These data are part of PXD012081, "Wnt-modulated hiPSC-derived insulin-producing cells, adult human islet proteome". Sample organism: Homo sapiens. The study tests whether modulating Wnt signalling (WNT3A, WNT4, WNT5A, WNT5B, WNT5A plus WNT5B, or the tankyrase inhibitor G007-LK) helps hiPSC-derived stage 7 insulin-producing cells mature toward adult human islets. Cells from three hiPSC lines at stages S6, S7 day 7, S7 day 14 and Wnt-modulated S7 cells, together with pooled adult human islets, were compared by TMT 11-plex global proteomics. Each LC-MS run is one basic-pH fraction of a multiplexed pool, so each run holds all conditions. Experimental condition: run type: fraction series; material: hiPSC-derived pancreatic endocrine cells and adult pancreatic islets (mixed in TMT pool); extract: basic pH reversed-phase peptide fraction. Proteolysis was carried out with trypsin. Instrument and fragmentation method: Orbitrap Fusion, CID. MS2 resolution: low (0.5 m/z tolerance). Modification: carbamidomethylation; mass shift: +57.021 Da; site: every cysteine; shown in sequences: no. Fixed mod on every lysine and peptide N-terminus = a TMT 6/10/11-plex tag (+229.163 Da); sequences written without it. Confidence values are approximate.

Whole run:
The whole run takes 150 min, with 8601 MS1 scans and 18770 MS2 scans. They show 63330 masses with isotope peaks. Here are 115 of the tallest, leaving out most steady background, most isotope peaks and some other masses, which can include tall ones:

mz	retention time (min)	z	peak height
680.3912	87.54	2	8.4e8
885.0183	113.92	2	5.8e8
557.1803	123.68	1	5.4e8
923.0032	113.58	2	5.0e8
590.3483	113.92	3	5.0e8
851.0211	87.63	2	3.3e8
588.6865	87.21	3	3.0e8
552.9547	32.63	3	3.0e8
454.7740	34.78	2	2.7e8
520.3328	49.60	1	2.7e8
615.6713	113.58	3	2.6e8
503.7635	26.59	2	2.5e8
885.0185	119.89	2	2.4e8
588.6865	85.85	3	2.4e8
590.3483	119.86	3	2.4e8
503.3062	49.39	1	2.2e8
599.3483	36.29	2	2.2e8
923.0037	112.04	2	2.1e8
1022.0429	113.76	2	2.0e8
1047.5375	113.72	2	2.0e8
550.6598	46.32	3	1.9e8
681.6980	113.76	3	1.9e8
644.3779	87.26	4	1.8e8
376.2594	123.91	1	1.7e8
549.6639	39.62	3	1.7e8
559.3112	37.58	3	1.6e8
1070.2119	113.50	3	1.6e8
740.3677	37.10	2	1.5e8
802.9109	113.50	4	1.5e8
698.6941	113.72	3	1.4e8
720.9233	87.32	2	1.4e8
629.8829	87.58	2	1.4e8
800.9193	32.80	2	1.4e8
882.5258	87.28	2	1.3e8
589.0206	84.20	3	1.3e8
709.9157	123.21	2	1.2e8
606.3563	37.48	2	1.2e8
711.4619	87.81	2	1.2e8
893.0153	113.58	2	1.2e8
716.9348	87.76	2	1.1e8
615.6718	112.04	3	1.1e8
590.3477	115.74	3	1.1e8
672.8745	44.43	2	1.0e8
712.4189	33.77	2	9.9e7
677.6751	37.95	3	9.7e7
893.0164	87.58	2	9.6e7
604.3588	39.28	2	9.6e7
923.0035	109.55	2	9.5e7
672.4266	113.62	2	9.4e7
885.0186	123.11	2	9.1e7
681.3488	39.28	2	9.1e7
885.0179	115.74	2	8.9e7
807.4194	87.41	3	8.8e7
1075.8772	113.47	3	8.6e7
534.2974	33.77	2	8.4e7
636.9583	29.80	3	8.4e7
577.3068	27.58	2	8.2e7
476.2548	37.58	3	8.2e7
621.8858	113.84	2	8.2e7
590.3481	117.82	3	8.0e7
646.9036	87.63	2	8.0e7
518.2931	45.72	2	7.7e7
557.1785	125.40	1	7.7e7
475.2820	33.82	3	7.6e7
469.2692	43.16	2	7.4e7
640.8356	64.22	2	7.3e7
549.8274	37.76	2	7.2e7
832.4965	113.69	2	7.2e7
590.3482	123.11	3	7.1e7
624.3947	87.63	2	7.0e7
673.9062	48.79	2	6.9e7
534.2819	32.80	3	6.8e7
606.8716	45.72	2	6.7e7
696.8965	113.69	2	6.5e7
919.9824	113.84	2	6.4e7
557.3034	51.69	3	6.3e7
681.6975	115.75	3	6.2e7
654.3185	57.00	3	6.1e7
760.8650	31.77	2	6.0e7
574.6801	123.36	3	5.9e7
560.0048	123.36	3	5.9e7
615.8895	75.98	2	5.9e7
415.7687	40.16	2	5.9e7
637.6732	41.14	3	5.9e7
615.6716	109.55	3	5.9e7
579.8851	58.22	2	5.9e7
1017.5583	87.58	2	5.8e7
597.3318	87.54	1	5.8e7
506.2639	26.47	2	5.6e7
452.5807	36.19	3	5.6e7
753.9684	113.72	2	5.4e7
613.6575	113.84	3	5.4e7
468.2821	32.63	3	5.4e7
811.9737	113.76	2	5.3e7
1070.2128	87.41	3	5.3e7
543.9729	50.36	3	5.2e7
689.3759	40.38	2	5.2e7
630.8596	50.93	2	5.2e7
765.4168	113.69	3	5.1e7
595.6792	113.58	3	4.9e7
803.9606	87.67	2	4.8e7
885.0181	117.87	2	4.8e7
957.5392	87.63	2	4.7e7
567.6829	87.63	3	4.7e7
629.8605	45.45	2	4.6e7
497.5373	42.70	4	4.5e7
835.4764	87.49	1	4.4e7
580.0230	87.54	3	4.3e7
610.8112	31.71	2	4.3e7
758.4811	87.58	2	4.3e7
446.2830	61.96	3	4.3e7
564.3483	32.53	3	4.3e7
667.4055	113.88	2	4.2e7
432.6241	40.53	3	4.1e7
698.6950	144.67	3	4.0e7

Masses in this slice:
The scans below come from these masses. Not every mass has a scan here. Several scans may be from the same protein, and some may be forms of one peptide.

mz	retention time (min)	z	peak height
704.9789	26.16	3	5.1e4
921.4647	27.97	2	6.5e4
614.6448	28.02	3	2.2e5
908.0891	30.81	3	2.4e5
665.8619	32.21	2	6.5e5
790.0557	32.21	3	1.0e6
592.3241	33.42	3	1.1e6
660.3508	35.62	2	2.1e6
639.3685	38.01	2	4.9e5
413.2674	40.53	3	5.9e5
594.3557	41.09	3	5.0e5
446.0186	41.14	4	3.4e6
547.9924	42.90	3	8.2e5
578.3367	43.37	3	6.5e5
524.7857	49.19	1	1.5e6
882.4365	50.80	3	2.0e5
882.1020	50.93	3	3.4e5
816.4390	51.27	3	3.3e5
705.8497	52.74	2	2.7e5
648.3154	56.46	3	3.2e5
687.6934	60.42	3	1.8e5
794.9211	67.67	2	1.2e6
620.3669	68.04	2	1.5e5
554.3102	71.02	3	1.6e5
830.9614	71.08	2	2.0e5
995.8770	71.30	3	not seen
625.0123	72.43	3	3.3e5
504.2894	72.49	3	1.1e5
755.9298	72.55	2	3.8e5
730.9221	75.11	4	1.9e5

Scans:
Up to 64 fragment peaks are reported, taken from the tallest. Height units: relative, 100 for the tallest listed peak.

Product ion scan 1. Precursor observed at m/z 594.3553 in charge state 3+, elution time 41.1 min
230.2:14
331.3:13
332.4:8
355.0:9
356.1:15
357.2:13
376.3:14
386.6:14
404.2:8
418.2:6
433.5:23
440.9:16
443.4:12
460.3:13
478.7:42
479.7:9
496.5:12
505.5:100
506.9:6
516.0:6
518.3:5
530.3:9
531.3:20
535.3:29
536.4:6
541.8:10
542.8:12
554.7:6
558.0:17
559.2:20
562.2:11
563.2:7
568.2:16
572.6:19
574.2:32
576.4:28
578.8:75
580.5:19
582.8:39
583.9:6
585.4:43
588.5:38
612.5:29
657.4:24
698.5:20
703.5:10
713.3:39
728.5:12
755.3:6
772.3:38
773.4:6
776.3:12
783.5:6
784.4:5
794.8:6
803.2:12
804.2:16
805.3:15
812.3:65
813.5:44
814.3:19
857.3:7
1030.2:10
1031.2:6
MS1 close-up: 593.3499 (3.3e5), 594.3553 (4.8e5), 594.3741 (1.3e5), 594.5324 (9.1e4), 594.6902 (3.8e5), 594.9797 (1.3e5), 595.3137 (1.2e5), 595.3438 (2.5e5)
Peptide: RGDVDEFKK, probability 98%
Protein: Protein FAM118B (FAM118B, Q9BPY3)
Fragment assignments: y4++ (505.5), b5+ (772.3), p-H2O+++ (588.5), y6++ (612.5), b4+ (657.4), y8++ (698.5), y1+ (376.3), b5++ (386.6), b2+ (443.4), b8++ (703.5), a3+ (530.3), b5+ isotope (773.4), b5-NH3+ (755.3)

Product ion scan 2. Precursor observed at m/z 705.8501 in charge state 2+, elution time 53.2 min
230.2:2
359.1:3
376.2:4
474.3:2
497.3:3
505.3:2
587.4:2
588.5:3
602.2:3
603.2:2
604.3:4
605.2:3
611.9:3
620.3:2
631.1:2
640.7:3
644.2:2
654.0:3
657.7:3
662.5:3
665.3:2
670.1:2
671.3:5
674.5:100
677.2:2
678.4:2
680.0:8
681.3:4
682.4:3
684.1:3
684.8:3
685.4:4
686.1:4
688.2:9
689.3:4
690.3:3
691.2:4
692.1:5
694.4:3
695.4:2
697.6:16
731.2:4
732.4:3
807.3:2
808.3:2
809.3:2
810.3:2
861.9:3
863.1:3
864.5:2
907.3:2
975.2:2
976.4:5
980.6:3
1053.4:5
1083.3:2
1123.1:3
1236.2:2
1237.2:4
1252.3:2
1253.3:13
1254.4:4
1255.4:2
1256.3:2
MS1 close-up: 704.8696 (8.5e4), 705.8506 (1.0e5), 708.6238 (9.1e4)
Peptide: ENEEMLFNR, probability 90%
Protein: Carboxypeptidase A2 (CPA2, P48052)
Fragment assignments: p-NH3++ (697.6), y5+ (680.0), b4+ (731.2), b3+ (602.2), b8+ (1236.2), b6+ (975.2)

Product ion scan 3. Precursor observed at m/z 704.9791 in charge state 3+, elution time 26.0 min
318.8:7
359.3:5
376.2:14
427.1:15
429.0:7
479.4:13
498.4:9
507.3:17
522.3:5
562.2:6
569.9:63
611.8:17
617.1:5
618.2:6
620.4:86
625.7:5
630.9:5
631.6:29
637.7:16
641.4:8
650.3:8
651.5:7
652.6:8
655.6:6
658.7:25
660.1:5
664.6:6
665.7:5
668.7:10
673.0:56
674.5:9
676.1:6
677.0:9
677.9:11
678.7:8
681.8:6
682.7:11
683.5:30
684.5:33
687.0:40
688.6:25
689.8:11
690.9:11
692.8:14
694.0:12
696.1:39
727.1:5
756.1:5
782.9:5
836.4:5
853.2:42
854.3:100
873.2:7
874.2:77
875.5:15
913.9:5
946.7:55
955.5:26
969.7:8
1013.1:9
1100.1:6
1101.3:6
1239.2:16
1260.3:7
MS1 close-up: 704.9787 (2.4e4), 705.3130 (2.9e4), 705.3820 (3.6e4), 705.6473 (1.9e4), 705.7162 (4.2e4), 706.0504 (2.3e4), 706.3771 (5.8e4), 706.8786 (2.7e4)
Peptide: GPNCSEPECPGNCHLR, probability 99%
Protein: Tenascin (TNC, P24821)
Fragment assignments: y10++ (620.4), b6+ (874.2), y7+ (853.2), y11++ (684.5), y8++ (507.3), y10+ (1239.2), y7++ (427.1), y8+ (1013.1), b15++ (969.7), b9+ (1260.3), b9++ (630.9), y6+ (756.1), b5-H2O+ (727.1)

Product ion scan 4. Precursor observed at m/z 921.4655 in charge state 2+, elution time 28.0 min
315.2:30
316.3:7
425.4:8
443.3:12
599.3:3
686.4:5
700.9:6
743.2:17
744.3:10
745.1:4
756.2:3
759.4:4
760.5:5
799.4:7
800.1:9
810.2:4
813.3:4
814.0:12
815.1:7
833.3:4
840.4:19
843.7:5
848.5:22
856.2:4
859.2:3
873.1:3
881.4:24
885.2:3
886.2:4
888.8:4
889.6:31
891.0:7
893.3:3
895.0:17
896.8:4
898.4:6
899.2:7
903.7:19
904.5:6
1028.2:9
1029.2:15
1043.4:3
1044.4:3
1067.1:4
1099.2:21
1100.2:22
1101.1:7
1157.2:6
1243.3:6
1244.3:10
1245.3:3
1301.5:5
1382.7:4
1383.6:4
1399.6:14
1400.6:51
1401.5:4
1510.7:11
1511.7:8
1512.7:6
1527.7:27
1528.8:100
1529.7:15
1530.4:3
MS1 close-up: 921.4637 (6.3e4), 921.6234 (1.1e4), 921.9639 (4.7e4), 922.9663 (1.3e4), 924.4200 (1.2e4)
Peptide: TPQENGATAGSGVQPAQ, probability 99%
Protein: 1-acyl-sn-glycerol-3-phosphate acyltransferase beta (AGPAT2, O15120)
Fragment assignments: y3+ (315.2), b14+ (1527.7), y8+ (743.2), b13+ (1399.6), y4+ (443.3), b14-NH3+ (1510.7), y8+ isotope (744.3), b5+ (799.4), y10-NH3+ (898.4), y7+ (686.4), b13-NH3+ (1382.7), b13-NH3+ isotope (1383.6), y12+ (1043.4), y6+ (599.3)

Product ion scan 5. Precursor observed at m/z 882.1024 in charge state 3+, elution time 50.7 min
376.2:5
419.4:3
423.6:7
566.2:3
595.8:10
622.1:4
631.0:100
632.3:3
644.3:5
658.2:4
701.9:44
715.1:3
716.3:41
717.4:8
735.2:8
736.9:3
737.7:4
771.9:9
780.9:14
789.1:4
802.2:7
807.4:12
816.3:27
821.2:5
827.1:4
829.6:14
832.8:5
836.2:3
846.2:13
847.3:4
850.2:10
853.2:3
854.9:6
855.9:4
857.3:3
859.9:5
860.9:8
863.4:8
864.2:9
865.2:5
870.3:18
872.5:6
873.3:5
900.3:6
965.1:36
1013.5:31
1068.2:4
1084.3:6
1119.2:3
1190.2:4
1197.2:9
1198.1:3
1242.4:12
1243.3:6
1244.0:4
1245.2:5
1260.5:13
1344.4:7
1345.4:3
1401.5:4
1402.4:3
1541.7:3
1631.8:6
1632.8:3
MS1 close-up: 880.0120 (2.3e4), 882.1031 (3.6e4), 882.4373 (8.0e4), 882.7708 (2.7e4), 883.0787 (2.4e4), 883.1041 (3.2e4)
Peptide: ESREN[Deamidated]GGTEPDASAPAEPGWK, probability 90%
Protein: Zinc finger C3HC-type protein 1 (ZC3HC1, Q86WB0)
Fragment assignments: b11++ (701.9), y4+ (716.3), b17++ (965.1), y7+ or b18++ (1013.5), b14++ (816.3), b13++ (780.9), b5+ (846.2), y10+ (1242.4), b14-H2O++ (807.4), b9++ (595.8), b13-H2O++ (771.9), y4+ isotope (717.4), b14+ (1631.8), y10+ isotope (1243.3), y8+ (1084.3), y1+ (376.2), b10++ (644.3), b9+ (1190.2), b5+ isotope (847.3), b14+ isotope (1632.8)

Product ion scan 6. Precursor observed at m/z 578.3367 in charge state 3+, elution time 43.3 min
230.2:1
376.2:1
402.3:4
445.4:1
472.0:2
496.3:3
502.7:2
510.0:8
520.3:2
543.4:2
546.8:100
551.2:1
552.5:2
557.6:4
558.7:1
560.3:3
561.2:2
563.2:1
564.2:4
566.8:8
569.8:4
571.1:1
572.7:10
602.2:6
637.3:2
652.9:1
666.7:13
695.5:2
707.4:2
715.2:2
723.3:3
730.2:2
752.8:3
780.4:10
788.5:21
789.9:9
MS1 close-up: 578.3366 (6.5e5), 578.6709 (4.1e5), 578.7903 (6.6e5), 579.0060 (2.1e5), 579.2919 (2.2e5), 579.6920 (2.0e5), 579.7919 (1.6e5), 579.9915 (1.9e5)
Peptide: NTKSEIAELNR, probability 99%
Protein: Keratin, type II cytoskeletal 4 (KRT4, P19013) (or a close relative), a common contaminant
Fragment assignments: b8++ (666.7), b10++ (780.4), p-H2O+++ (572.7), b5++ (510.0), b6++ (566.8), y5+ (602.2), y3+ (402.3), b9++ (723.3)

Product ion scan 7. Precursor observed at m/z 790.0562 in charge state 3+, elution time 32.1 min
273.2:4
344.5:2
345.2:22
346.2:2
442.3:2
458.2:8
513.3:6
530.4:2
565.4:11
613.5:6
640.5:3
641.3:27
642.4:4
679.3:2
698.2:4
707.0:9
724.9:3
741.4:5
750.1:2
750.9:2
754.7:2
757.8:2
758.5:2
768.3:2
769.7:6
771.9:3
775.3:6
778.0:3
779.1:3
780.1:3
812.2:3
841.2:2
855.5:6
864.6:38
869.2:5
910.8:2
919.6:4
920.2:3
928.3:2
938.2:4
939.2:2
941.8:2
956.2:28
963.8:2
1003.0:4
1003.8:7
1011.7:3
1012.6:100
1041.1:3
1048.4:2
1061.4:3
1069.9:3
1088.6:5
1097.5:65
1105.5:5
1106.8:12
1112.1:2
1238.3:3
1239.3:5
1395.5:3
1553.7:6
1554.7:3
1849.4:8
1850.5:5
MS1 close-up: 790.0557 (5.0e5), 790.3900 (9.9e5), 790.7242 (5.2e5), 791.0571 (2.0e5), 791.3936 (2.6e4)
Peptide: DPAQPMSPGEATQSGARPADR, probability 90%
Protein: Myb-binding protein 1A (MYBBP1A, Q9BQG0)
Fragment assignments: y20++ (1012.6), b20++ (1097.5), y17++ (864.6), b17++ (956.2), b4+ (641.3), b1+ (345.2), y11++ (565.4), y14++ (707.0), y4+ (458.2), b3+ (513.3), y17-H2O++ (855.5), b20-H2O++ (1088.6), y15-H2O++ (741.4), b4+ isotope (642.4), y18-H2O++ (919.6), y2-NH3+ (273.2), b2+ (442.3)

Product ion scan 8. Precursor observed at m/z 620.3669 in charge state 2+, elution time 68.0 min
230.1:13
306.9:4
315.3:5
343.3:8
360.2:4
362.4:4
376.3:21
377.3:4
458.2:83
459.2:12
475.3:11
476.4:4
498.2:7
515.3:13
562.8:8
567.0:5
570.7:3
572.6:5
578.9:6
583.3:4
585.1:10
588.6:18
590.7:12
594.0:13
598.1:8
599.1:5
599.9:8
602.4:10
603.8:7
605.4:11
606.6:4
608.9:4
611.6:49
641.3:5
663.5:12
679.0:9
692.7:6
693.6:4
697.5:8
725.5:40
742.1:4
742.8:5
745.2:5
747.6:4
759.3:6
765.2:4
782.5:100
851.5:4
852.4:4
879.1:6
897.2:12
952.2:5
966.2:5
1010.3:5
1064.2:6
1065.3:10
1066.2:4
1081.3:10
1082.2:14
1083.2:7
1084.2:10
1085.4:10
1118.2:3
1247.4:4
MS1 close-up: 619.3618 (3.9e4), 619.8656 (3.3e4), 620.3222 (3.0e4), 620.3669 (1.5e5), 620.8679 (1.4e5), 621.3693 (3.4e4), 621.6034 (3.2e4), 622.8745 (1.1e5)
Peptide: LDGPLPSGVR, probability 98%
Protein: Nectin-4 (NECTIN4, Q96NY8)
Fragment assignments: y8+ (782.5), b2+ (458.2), p-H2O++ (611.6), y7+ (725.5), y5+ or b3+ (515.3), b2+ isotope (459.2), a5+ (697.5), b1+ (343.3), a1+ (315.3)

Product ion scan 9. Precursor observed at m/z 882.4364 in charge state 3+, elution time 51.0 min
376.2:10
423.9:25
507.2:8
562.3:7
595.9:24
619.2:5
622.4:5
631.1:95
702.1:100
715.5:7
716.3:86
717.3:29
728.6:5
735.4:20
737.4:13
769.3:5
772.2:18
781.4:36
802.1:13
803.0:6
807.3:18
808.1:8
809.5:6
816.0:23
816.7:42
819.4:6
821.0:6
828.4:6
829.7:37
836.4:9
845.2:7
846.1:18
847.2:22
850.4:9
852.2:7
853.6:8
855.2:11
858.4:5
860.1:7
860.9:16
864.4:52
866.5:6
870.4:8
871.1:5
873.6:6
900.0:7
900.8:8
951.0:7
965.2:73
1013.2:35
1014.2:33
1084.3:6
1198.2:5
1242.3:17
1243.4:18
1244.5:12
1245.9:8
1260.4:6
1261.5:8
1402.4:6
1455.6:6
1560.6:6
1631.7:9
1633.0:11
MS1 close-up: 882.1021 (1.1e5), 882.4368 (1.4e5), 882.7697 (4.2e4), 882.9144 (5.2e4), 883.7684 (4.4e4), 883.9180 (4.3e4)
Peptide: ESREN[Deamidated]GGTEPDASAPAEPGWK with an M+1 precursor, probability 90%
Protein: Zinc finger C3HC-type protein 1 (ZC3HC1, Q86WB0)
Fragment assignments: b11++ (702.1), y4+ (716.3), b17++ (965.2), b14++ (816.7), y7+ or b18++ (1013.2), y4+ isotope (717.3), b5++ (423.9), b9++ (595.9), b14-H2O++ (807.3), b13-NH3++ or b13-H2O++ (772.2), b5+ (846.1), y10+ (1242.3), b12++ (737.4), y1+ (376.2), b14+ (1631.7), y7++ (507.2), y5+ (845.2), b11+ (1402.4), y8+ (1084.3), b13+ (1560.6), y15++ (871.1), y3+ (619.2)

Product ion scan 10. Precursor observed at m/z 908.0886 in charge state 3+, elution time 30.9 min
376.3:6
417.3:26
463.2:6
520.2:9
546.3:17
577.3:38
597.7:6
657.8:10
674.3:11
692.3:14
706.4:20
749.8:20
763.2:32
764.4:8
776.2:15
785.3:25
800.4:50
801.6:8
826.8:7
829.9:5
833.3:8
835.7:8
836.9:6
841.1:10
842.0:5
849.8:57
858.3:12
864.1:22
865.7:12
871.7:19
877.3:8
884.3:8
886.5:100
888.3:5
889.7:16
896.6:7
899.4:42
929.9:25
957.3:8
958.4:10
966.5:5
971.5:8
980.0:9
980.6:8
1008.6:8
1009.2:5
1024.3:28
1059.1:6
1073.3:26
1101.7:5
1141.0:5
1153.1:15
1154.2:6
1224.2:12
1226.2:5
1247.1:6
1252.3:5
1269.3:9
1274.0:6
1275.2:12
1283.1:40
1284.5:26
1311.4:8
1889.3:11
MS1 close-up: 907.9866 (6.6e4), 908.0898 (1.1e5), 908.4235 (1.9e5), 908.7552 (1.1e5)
Peptide: MKDCSNGCSAECTGEGGSK, probability 99%
Protein: Branched-chain-amino-acid aminotransferase, cytosolic (BCAT1, P54687)
Fragment assignments: b11++ (849.8), y4+ or y9++ (577.3), y6+ (763.2), y8+ (1024.3), b3++ (417.3), b15++ (1073.3), b12++ (929.9), b10++ (785.3), y7+ (864.1), b9++ (749.8), y5+ or b8++ (706.4), b10-H2O++ (776.2), y9+ (1153.1), y15++ (865.7), y10+ (1224.2), y3+ (520.2), b13-H2O++ (971.5), b13++ (980.6), b14++ (1008.6), y11+ (1311.4), b3+ (833.3), y6+ isotope (764.4), y9+ isotope (1154.2), y2+ (463.2), y1+ (376.3), b6++ (597.7), b16++ (1101.7)

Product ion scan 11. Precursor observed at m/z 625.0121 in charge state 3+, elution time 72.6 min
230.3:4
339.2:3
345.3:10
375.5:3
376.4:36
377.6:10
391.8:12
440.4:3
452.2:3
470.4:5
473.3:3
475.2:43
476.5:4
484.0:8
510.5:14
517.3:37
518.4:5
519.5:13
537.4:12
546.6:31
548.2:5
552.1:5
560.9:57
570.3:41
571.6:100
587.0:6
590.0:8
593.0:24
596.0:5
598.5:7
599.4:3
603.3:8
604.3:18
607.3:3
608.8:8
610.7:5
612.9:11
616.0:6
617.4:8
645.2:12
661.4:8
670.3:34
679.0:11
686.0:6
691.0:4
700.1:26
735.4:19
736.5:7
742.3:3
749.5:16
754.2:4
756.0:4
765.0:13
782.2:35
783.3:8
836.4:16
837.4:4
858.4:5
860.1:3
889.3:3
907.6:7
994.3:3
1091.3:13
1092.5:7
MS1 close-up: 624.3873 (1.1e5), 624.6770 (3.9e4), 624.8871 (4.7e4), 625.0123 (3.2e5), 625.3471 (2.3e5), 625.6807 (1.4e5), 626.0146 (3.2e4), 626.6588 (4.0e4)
Peptide: N[Deamidated]GDQHPSATLFVK, probability 99%
Protein: 1-phosphatidylinositol 4,5-bisphosphate phosphodiesterase delta-1 (PLCD1, P51178)
Fragment assignments: b9-H2O++ (560.9), y2+ (475.2), b9++ (570.3), b3+ (517.3), y1+ (376.4), b5+ (782.2), y8++ (546.6), b11++ (700.1), y4+ (735.4), y3-H2O+ (604.3), b12++ (749.5), y5+ (836.4), b8++ (519.5), y12++ (765.0), y8+ (1091.3), b4+ (645.2), b5++ (391.8), y8-H2O++ (537.4), y10++ (679.0), b1+ (345.3), b5+ isotope (783.3), y6+ (907.6), y8+ isotope (1092.5), b3+ isotope (518.4), y5+ isotope (837.4), b6++ (440.4)

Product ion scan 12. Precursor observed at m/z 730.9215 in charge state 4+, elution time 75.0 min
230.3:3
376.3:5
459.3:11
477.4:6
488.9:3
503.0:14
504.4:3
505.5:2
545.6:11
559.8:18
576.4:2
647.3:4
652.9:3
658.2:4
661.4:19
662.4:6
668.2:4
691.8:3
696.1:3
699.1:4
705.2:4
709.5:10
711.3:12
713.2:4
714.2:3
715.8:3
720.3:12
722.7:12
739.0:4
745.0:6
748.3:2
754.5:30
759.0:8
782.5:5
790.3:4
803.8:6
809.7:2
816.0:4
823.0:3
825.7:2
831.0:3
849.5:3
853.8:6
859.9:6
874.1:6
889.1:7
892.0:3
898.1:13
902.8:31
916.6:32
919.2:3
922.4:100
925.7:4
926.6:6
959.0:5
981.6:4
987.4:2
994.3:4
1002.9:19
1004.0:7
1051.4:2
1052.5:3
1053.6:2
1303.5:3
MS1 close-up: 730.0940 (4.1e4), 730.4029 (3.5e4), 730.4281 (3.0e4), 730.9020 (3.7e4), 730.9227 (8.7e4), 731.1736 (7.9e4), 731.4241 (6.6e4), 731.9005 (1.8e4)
Peptide: NSSEKLPTELSKEEPSTK, probability 99%
Protein: Coilin (COIL, P38432)
Fragment assignments: y12++ (902.8), b14+++ (754.5), y4+ (661.4), b6++ (559.8), b5++ (503.0), b13+++ (711.3), b9++ (722.7), y2-H2O+ (459.3), y14+++ (759.0), y2+ (477.4), y4+ isotope (662.4), y1+ (376.3), y13++ (959.0), y9++ (739.0), b4+ (647.3), b11++ (823.0)

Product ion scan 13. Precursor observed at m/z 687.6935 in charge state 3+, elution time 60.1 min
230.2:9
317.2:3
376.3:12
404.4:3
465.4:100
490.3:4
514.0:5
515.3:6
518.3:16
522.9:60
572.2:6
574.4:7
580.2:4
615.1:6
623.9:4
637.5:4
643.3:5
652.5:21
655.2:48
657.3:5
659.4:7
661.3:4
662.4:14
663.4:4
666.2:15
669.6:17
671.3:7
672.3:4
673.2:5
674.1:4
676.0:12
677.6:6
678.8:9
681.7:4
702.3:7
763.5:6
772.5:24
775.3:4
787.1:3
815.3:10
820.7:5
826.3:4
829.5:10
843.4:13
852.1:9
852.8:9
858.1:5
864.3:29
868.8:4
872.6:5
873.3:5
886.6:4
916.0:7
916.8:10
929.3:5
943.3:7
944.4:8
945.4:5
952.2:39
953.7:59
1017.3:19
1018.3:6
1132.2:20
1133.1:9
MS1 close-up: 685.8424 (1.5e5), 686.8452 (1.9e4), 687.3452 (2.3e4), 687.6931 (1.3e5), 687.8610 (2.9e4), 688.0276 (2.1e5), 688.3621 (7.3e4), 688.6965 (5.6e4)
Peptide: SSNPSISDDSYFRK, probability 99%
Protein: SURP and G-patch domain-containing protein 2 (SUGP2, Q8IX01)
Fragment assignments: y5++ (465.4), y6++ (522.9), y13-NH3++ or y13-H2O++ (864.3), y11++ (772.5), b9+ (1132.2), b8+ (1017.3), b3+ (518.3), y3-NH3+ (662.4), b13++ (843.4), y1+ (376.3), y12++ (829.5), b6+ (815.3), b9+ isotope (1133.1), b5+ (702.3), b8+ isotope (1018.3), y5+ (929.3), y8++ (623.9), a3+ (490.3), y3-H2O+ (661.3), y7++ (580.2), y3-NH3+ isotope (663.4), b1+ (317.2)

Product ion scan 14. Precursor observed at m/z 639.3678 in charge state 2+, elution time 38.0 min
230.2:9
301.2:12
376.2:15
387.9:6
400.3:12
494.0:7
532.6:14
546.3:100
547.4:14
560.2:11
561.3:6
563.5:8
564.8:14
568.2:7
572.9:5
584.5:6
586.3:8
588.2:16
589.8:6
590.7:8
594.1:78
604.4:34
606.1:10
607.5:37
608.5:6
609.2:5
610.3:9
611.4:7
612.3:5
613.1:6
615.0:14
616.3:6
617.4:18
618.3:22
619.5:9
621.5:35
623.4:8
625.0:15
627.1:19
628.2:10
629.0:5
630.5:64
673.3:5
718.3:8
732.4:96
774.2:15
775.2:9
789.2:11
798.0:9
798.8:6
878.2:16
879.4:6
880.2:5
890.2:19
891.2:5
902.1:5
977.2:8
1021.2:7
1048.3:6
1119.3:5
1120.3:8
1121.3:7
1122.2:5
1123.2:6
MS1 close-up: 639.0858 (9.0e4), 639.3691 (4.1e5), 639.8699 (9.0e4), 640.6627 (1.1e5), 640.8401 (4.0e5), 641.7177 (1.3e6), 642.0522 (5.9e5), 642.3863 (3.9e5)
Peptide: AVCGN[Deamidated]GIK, probability 99%
Protein: Thrombospondin type-1 domain-containing protein 7A (THSD7A, Q9UPZ6)
Fragment assignments: y3+ (546.3), b5+ (732.4), p-H2O++ (630.5), b4+ (617.4), y6+ (878.2), y1+ (376.2), y3+ isotope (547.4), b2+ (400.3), b1+ (301.2), b6+ (789.2), b3+ (560.2), y5+ (718.3), y6+ isotope (879.4)

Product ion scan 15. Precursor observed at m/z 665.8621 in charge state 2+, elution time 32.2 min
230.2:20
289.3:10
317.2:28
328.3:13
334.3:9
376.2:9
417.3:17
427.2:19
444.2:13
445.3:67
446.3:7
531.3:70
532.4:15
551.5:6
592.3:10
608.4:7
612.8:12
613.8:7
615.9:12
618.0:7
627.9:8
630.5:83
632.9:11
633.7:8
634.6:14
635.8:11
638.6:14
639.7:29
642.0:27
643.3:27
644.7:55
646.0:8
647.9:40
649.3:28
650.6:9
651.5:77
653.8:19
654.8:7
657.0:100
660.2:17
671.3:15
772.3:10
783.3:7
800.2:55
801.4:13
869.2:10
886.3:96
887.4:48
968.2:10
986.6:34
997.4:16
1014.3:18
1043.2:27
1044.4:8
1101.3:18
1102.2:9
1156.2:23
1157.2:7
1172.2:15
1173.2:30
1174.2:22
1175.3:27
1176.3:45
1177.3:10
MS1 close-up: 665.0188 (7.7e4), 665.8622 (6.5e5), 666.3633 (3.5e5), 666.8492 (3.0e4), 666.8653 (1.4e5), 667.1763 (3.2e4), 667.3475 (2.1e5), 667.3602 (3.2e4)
Peptide: SQPEESVGLR, probability 99%
Protein: Nectin-4 (NECTIN4, Q96NY8)
Fragment assignments: p-H2O++ (657.0), y8+ (886.3), y5+ (531.3), b2+ (445.3), b5+ (800.2), b7+ (986.6), b1+ (317.2), a4+ or y6-NH3+ (643.3), b2-H2O+ or y4-NH3+ (427.2), y9+ (1014.3), y6+ (660.2), a2+ (417.3), y9-NH3+ (997.4), b4+ (671.3), y5+ isotope (532.4), y4+ (444.2), b5+ isotope (801.4), a1+ (289.3), y7-NH3+ or a5+ (772.3), b2+ isotope (446.3), b5-NH3+ (783.3)

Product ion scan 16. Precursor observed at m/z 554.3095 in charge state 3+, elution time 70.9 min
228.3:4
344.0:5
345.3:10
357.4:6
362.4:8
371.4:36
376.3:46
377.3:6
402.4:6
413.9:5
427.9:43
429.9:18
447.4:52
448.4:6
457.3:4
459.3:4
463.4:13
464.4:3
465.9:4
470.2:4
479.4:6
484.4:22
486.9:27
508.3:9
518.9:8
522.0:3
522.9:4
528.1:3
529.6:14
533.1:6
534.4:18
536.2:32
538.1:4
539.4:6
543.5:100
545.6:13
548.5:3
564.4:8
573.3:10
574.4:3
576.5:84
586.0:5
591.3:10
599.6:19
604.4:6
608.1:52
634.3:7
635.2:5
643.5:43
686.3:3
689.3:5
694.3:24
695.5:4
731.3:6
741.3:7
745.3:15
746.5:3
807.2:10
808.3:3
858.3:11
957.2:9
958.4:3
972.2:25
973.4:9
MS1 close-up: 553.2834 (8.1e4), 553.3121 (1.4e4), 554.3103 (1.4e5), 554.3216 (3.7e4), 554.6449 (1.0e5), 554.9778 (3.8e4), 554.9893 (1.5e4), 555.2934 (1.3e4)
Peptide: AAEDELNIEAK, probability 99%
Protein: Mitochondrial inner membrane m-AAA protease component paraplegin (SPG7, Q9UQ90)
Fragment assignments: b8++ (543.5), y3+ (576.5), b9++ (608.1), y2+ (447.4), y1+ (376.3), b10++ (643.5), b7++ (486.9), b7+ (972.2), b6++ (429.9), b8-H2O++ (534.4), b5+ (745.3), b6+ (858.3), y4++ (345.3), b7+ isotope (973.4), y5++ (402.4), y2+ isotope (448.4), y1+ isotope (377.3), y4+ (689.3)

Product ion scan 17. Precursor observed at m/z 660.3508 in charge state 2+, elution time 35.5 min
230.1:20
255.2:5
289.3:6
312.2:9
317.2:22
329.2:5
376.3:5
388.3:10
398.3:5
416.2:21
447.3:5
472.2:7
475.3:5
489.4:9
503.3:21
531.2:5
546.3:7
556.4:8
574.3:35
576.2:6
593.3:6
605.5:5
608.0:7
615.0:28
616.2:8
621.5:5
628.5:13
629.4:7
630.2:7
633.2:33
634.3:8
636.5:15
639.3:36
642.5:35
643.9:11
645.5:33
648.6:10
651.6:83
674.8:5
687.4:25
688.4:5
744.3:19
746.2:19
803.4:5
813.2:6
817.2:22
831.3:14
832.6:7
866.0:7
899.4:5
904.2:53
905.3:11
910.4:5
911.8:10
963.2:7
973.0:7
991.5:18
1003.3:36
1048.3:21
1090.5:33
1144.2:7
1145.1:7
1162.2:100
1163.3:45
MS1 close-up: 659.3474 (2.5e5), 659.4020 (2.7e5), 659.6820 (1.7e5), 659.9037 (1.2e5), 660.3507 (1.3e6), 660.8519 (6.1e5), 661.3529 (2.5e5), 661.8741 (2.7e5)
Peptide: SVSALGSCGPR, probability 99%
Fragment assignments: p-H2O++ (651.6), y9+ (904.2), y10+ (1003.3), b4+ (574.3), y6+ (633.2), b5+ (687.4), y8+ (817.2), b1+ (317.2), b9+ (1048.3), b2+ (416.2), b3+ (503.3), y7+ (746.2), b6+ (744.3), b8+ (991.5), b7+ (831.3), y9+ isotope (905.3), a2+ (388.3), y3-NH3+ (312.2), y6-NH3+ (616.2), y6+ isotope (634.3), b4-H2O+ (556.4), y4-NH3+ (472.2), a4+ (546.3), b7-H2O+ (813.2), y5+ (576.2), a7+ (803.4), b5+ isotope (688.4), b2-H2O+ (398.3), a3+ (475.3), y3+ (329.2)

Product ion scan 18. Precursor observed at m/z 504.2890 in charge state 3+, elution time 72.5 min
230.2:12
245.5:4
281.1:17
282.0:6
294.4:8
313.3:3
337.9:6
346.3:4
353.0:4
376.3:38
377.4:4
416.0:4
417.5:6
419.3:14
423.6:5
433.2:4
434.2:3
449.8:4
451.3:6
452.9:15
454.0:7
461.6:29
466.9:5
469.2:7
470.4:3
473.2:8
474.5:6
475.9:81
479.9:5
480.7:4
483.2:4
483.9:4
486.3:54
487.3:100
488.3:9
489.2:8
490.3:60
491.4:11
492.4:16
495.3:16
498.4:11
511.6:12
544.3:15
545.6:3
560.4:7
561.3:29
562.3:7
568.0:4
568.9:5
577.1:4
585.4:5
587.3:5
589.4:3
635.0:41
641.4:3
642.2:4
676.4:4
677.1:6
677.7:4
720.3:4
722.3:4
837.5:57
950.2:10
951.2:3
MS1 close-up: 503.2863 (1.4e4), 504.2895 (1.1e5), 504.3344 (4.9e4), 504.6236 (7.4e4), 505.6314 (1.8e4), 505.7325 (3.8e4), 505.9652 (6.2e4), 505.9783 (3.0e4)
Peptide: YLSEDIANK, probability 99%
Protein: 2-hydroxyacylsphingosine 1-beta-galactosyltransferase (UGT8, Q16880)
Fragment assignments: b6++ (475.9), y2+ (490.3), b5+ (837.5), y1+ (376.3), y3+ (561.3), y3++ (281.1), y3-NH3+ (544.3), b5++ (419.3), b7++ (511.6), p-H2O+++ (498.4), y2+ isotope (491.4), y2-NH3+ (473.2), y3+ isotope (562.3), y4++ (337.9), b4+ (722.3), y1+ isotope (377.4)

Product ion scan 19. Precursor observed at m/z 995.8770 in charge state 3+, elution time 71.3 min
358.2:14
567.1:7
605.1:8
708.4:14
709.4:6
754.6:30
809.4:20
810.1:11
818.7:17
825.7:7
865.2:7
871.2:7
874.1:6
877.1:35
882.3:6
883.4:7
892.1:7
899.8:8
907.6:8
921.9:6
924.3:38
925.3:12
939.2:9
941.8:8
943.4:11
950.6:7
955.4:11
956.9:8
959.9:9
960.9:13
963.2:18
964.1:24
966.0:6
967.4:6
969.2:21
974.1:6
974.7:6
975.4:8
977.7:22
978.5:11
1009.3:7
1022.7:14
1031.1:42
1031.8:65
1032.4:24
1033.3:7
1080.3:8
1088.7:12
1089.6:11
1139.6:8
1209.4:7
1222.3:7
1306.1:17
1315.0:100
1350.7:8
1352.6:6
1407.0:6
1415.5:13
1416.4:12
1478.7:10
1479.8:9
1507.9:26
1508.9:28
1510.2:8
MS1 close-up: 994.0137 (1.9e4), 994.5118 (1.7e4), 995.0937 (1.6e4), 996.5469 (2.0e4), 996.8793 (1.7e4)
Peptide: QPGPVTN[Deamidated]GQLQQPTTGAASGGYIKR, probability 98%
Protein: Synaptosomal-associated protein 23 (SNAP23, O00161)
Fragment assignments: y24++ (1315.0), y18++ (1031.8), b7+ (924.3), y24+++ (877.1), y13++ (754.6), y13+ isotope (1508.9), y13+ (1507.9), b19++ (1032.4), b6+ (809.4), y14++ (818.7), b5+ (708.4), b1+ (358.2), y18-H2O++ (1022.7), b7+ isotope (925.3), b12+ (1478.7), y16++ (939.2), b12+ isotope (1479.8), b11+ (1350.7), y10++ (605.1), y20++ (1139.6), y22+++ (825.7), b5+ isotope (709.4)

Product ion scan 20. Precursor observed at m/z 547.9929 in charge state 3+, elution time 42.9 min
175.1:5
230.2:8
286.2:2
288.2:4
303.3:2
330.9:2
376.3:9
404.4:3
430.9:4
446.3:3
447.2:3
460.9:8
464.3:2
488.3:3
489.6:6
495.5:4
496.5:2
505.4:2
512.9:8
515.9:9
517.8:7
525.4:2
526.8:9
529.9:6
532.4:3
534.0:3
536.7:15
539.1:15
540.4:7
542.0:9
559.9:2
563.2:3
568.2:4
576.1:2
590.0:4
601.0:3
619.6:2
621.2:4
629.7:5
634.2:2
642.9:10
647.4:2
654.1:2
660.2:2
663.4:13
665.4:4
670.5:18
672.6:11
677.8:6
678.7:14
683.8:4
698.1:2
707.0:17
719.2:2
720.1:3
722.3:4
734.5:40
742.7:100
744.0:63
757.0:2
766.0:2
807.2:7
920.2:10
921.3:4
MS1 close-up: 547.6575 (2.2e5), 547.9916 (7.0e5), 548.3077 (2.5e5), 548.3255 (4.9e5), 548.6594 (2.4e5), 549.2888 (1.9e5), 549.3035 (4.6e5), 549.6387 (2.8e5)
Peptide: SFVKGECK, probability 90%
Protein: Zinc finger CCCH-type antiviral protein 1-like (ZC3HAV1L, Q96H79)
Fragment assignments: y7++ (663.4), p-H2O+++ (542.0), y1+ (376.3), b4++ (460.9), y5++ (540.4), y4+ (722.3), y6++ (590.0), y3+ (665.4), b2-H2O+ (446.3), b3+ (563.2), b2+ (464.3)

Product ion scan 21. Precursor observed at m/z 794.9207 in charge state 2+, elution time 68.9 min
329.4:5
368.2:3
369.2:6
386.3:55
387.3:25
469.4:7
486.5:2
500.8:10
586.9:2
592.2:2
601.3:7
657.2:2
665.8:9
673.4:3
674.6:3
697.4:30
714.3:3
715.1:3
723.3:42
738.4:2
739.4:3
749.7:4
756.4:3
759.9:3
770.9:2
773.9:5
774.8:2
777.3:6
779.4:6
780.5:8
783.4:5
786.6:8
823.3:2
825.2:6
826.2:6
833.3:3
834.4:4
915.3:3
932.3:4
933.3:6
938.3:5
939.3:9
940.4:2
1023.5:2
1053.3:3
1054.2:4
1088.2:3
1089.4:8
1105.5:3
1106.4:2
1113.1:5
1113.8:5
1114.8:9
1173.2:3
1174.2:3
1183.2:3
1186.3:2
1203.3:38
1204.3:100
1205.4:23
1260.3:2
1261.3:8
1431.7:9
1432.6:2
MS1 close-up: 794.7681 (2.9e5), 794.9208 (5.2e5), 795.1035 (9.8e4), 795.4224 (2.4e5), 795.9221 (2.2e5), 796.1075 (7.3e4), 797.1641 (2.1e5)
Peptide: VSGSLCVGVDPNR, probability 99%
Protein: Carboxypeptidase A2 (CPA2, P48052)
Fragment assignments: y3+ (386.3), b10+ (1203.3), y4+ (500.8), b7+ (932.3), b6+ (833.3), b9+ (1088.2), y6+ (657.2), y12+ (1260.3)

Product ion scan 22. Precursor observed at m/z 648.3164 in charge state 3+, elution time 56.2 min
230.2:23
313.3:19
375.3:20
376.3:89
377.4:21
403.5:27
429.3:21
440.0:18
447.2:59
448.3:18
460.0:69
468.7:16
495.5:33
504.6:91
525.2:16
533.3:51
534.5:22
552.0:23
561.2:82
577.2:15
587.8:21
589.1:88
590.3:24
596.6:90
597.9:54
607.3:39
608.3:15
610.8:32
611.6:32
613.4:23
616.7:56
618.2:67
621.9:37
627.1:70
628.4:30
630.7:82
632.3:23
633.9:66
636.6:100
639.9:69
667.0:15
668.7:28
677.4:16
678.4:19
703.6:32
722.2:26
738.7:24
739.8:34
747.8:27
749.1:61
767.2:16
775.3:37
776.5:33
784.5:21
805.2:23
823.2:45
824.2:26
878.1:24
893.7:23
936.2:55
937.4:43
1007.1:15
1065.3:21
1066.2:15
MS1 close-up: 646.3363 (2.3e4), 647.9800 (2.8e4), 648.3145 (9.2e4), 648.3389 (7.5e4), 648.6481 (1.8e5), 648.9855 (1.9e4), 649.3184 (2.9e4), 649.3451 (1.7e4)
Peptide: unassigned

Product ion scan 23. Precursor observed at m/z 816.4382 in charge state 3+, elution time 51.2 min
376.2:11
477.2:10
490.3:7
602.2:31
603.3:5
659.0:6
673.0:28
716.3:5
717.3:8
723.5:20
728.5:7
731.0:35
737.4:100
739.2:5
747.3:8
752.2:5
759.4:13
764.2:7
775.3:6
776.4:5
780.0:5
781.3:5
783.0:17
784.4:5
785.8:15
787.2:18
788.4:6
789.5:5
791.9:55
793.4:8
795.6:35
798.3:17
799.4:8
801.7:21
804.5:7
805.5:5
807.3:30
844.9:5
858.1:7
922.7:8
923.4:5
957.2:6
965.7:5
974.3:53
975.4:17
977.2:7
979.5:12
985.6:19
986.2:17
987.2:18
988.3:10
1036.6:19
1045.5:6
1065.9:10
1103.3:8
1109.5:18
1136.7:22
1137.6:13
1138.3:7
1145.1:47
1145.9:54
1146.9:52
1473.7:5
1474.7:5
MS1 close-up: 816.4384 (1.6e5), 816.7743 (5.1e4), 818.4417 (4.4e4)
Peptide: SCPNAVEKEPCNLNK, probability 99%
Protein: Thrombospondin type-1 domain-containing protein 7A (THSD7A, Q9UPZ6)
Fragment assignments: b9++ (737.4), y6+ (974.3), y9++ (795.6), y8++ (731.0), b8++ (673.0), b14++ (1036.6), y13++ (985.6), b7+ (987.2), y6+ isotope (975.4), b10++ (785.8), b5+ (759.4), b13++ (979.5), y1+ (376.2), b2+ (477.2), b7+ isotope (988.3), y14++ (1065.9), y7+ (1103.3), y4+ (717.3), b12++ (922.7), y2+ (490.3), b6+ (858.1), y6-NH3+ (957.2), b9+ (1473.7), y10++ (844.9), b9+ isotope (1474.7)

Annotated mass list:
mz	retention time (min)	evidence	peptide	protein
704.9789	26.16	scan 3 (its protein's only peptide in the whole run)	GPNCSEPECPGNCHLR	TNC (rests on one peptide)
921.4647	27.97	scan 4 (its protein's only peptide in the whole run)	TPQENGATAGSGVQPAQ	AGPAT2 (rests on one peptide)
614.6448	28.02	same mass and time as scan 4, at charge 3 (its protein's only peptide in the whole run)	TPQENGATAGSGVQPAQ	AGPAT2 (rests on one peptide)
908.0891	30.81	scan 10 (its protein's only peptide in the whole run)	MKDCSNGCSAECTGEGGSK	BCAT1 (rests on one peptide)
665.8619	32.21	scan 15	SQPEESVGLR	NECTIN4
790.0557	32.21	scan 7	DPAQPMSPGEATQSGARPADR	MYBBP1A
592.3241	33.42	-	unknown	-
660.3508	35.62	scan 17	SVSALGSCGPR	-
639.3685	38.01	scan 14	AVCGN[Deamidated]GIK	THSD7A
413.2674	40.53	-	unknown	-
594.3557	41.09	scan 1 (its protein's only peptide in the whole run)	RGDVDEFKK	FAM118B (rests on one peptide)
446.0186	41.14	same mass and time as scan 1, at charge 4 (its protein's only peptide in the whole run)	RGDVDEFKK	FAM118B (rests on one peptide)
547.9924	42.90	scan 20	SFVKGECK	ZC3HAV1L
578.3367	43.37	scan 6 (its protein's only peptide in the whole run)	NTKSEIAELNR	KRT4 (or a close relative), a contaminant (rests on one peptide)
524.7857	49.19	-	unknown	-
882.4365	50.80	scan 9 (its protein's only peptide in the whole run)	ESREN[Deamidated]GGTEPDASAPAEPGWK with an M+1 precursor	ZC3HC1 (rests on one peptide)
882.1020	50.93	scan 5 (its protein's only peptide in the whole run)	ESREN[Deamidated]GGTEPDASAPAEPGWK	ZC3HC1 (rests on one peptide)
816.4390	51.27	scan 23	SCPNAVEKEPCNLNK	THSD7A
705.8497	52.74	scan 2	ENEEMLFNR	CPA2
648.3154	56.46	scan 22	unknown	-
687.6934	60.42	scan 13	SSNPSISDDSYFRK	SUGP2
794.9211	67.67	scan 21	VSGSLCVGVDPNR	CPA2
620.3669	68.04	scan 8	LDGPLPSGVR	NECTIN4
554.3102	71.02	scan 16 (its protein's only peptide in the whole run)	AAEDELNIEAK	SPG7 (rests on one peptide)
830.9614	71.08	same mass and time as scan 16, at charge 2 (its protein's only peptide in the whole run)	AAEDELNIEAK	SPG7 (rests on one peptide)
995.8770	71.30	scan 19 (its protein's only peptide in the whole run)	QPGPVTN[Deamidated]GQLQQPTTGAASGGYIKR	SNAP23 (rests on one peptide)
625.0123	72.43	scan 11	N[Deamidated]GDQHPSATLFVK	PLCD1
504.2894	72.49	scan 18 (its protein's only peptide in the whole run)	YLSEDIANK	UGT8 (rests on one peptide)
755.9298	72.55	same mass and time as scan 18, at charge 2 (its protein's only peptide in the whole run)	YLSEDIANK	UGT8 (rests on one peptide)
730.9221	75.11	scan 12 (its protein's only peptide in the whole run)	NSSEKLPTELSKEEPSTK	COIL (rests on one peptide)

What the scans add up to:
- Scans 2 and 21: 2 peptides of Carboxypeptidase A2 (CPA2, P48052). These scans cover residues 102-110 and 243-255 of its 419 residues.
- Scans 8 and 15: 2 peptides of Nectin-4 (NECTIN4, Q96NY8). These scans cover residues 285-294 and 410-419 of its 510 residues.
- Scans 14 and 23: 2 peptides of Thrombospondin type-1 domain-containing protein 7A (THSD7A, Q9UPZ6). These scans cover residues 1203-1217 and 1238-1245 of its 1657 residues.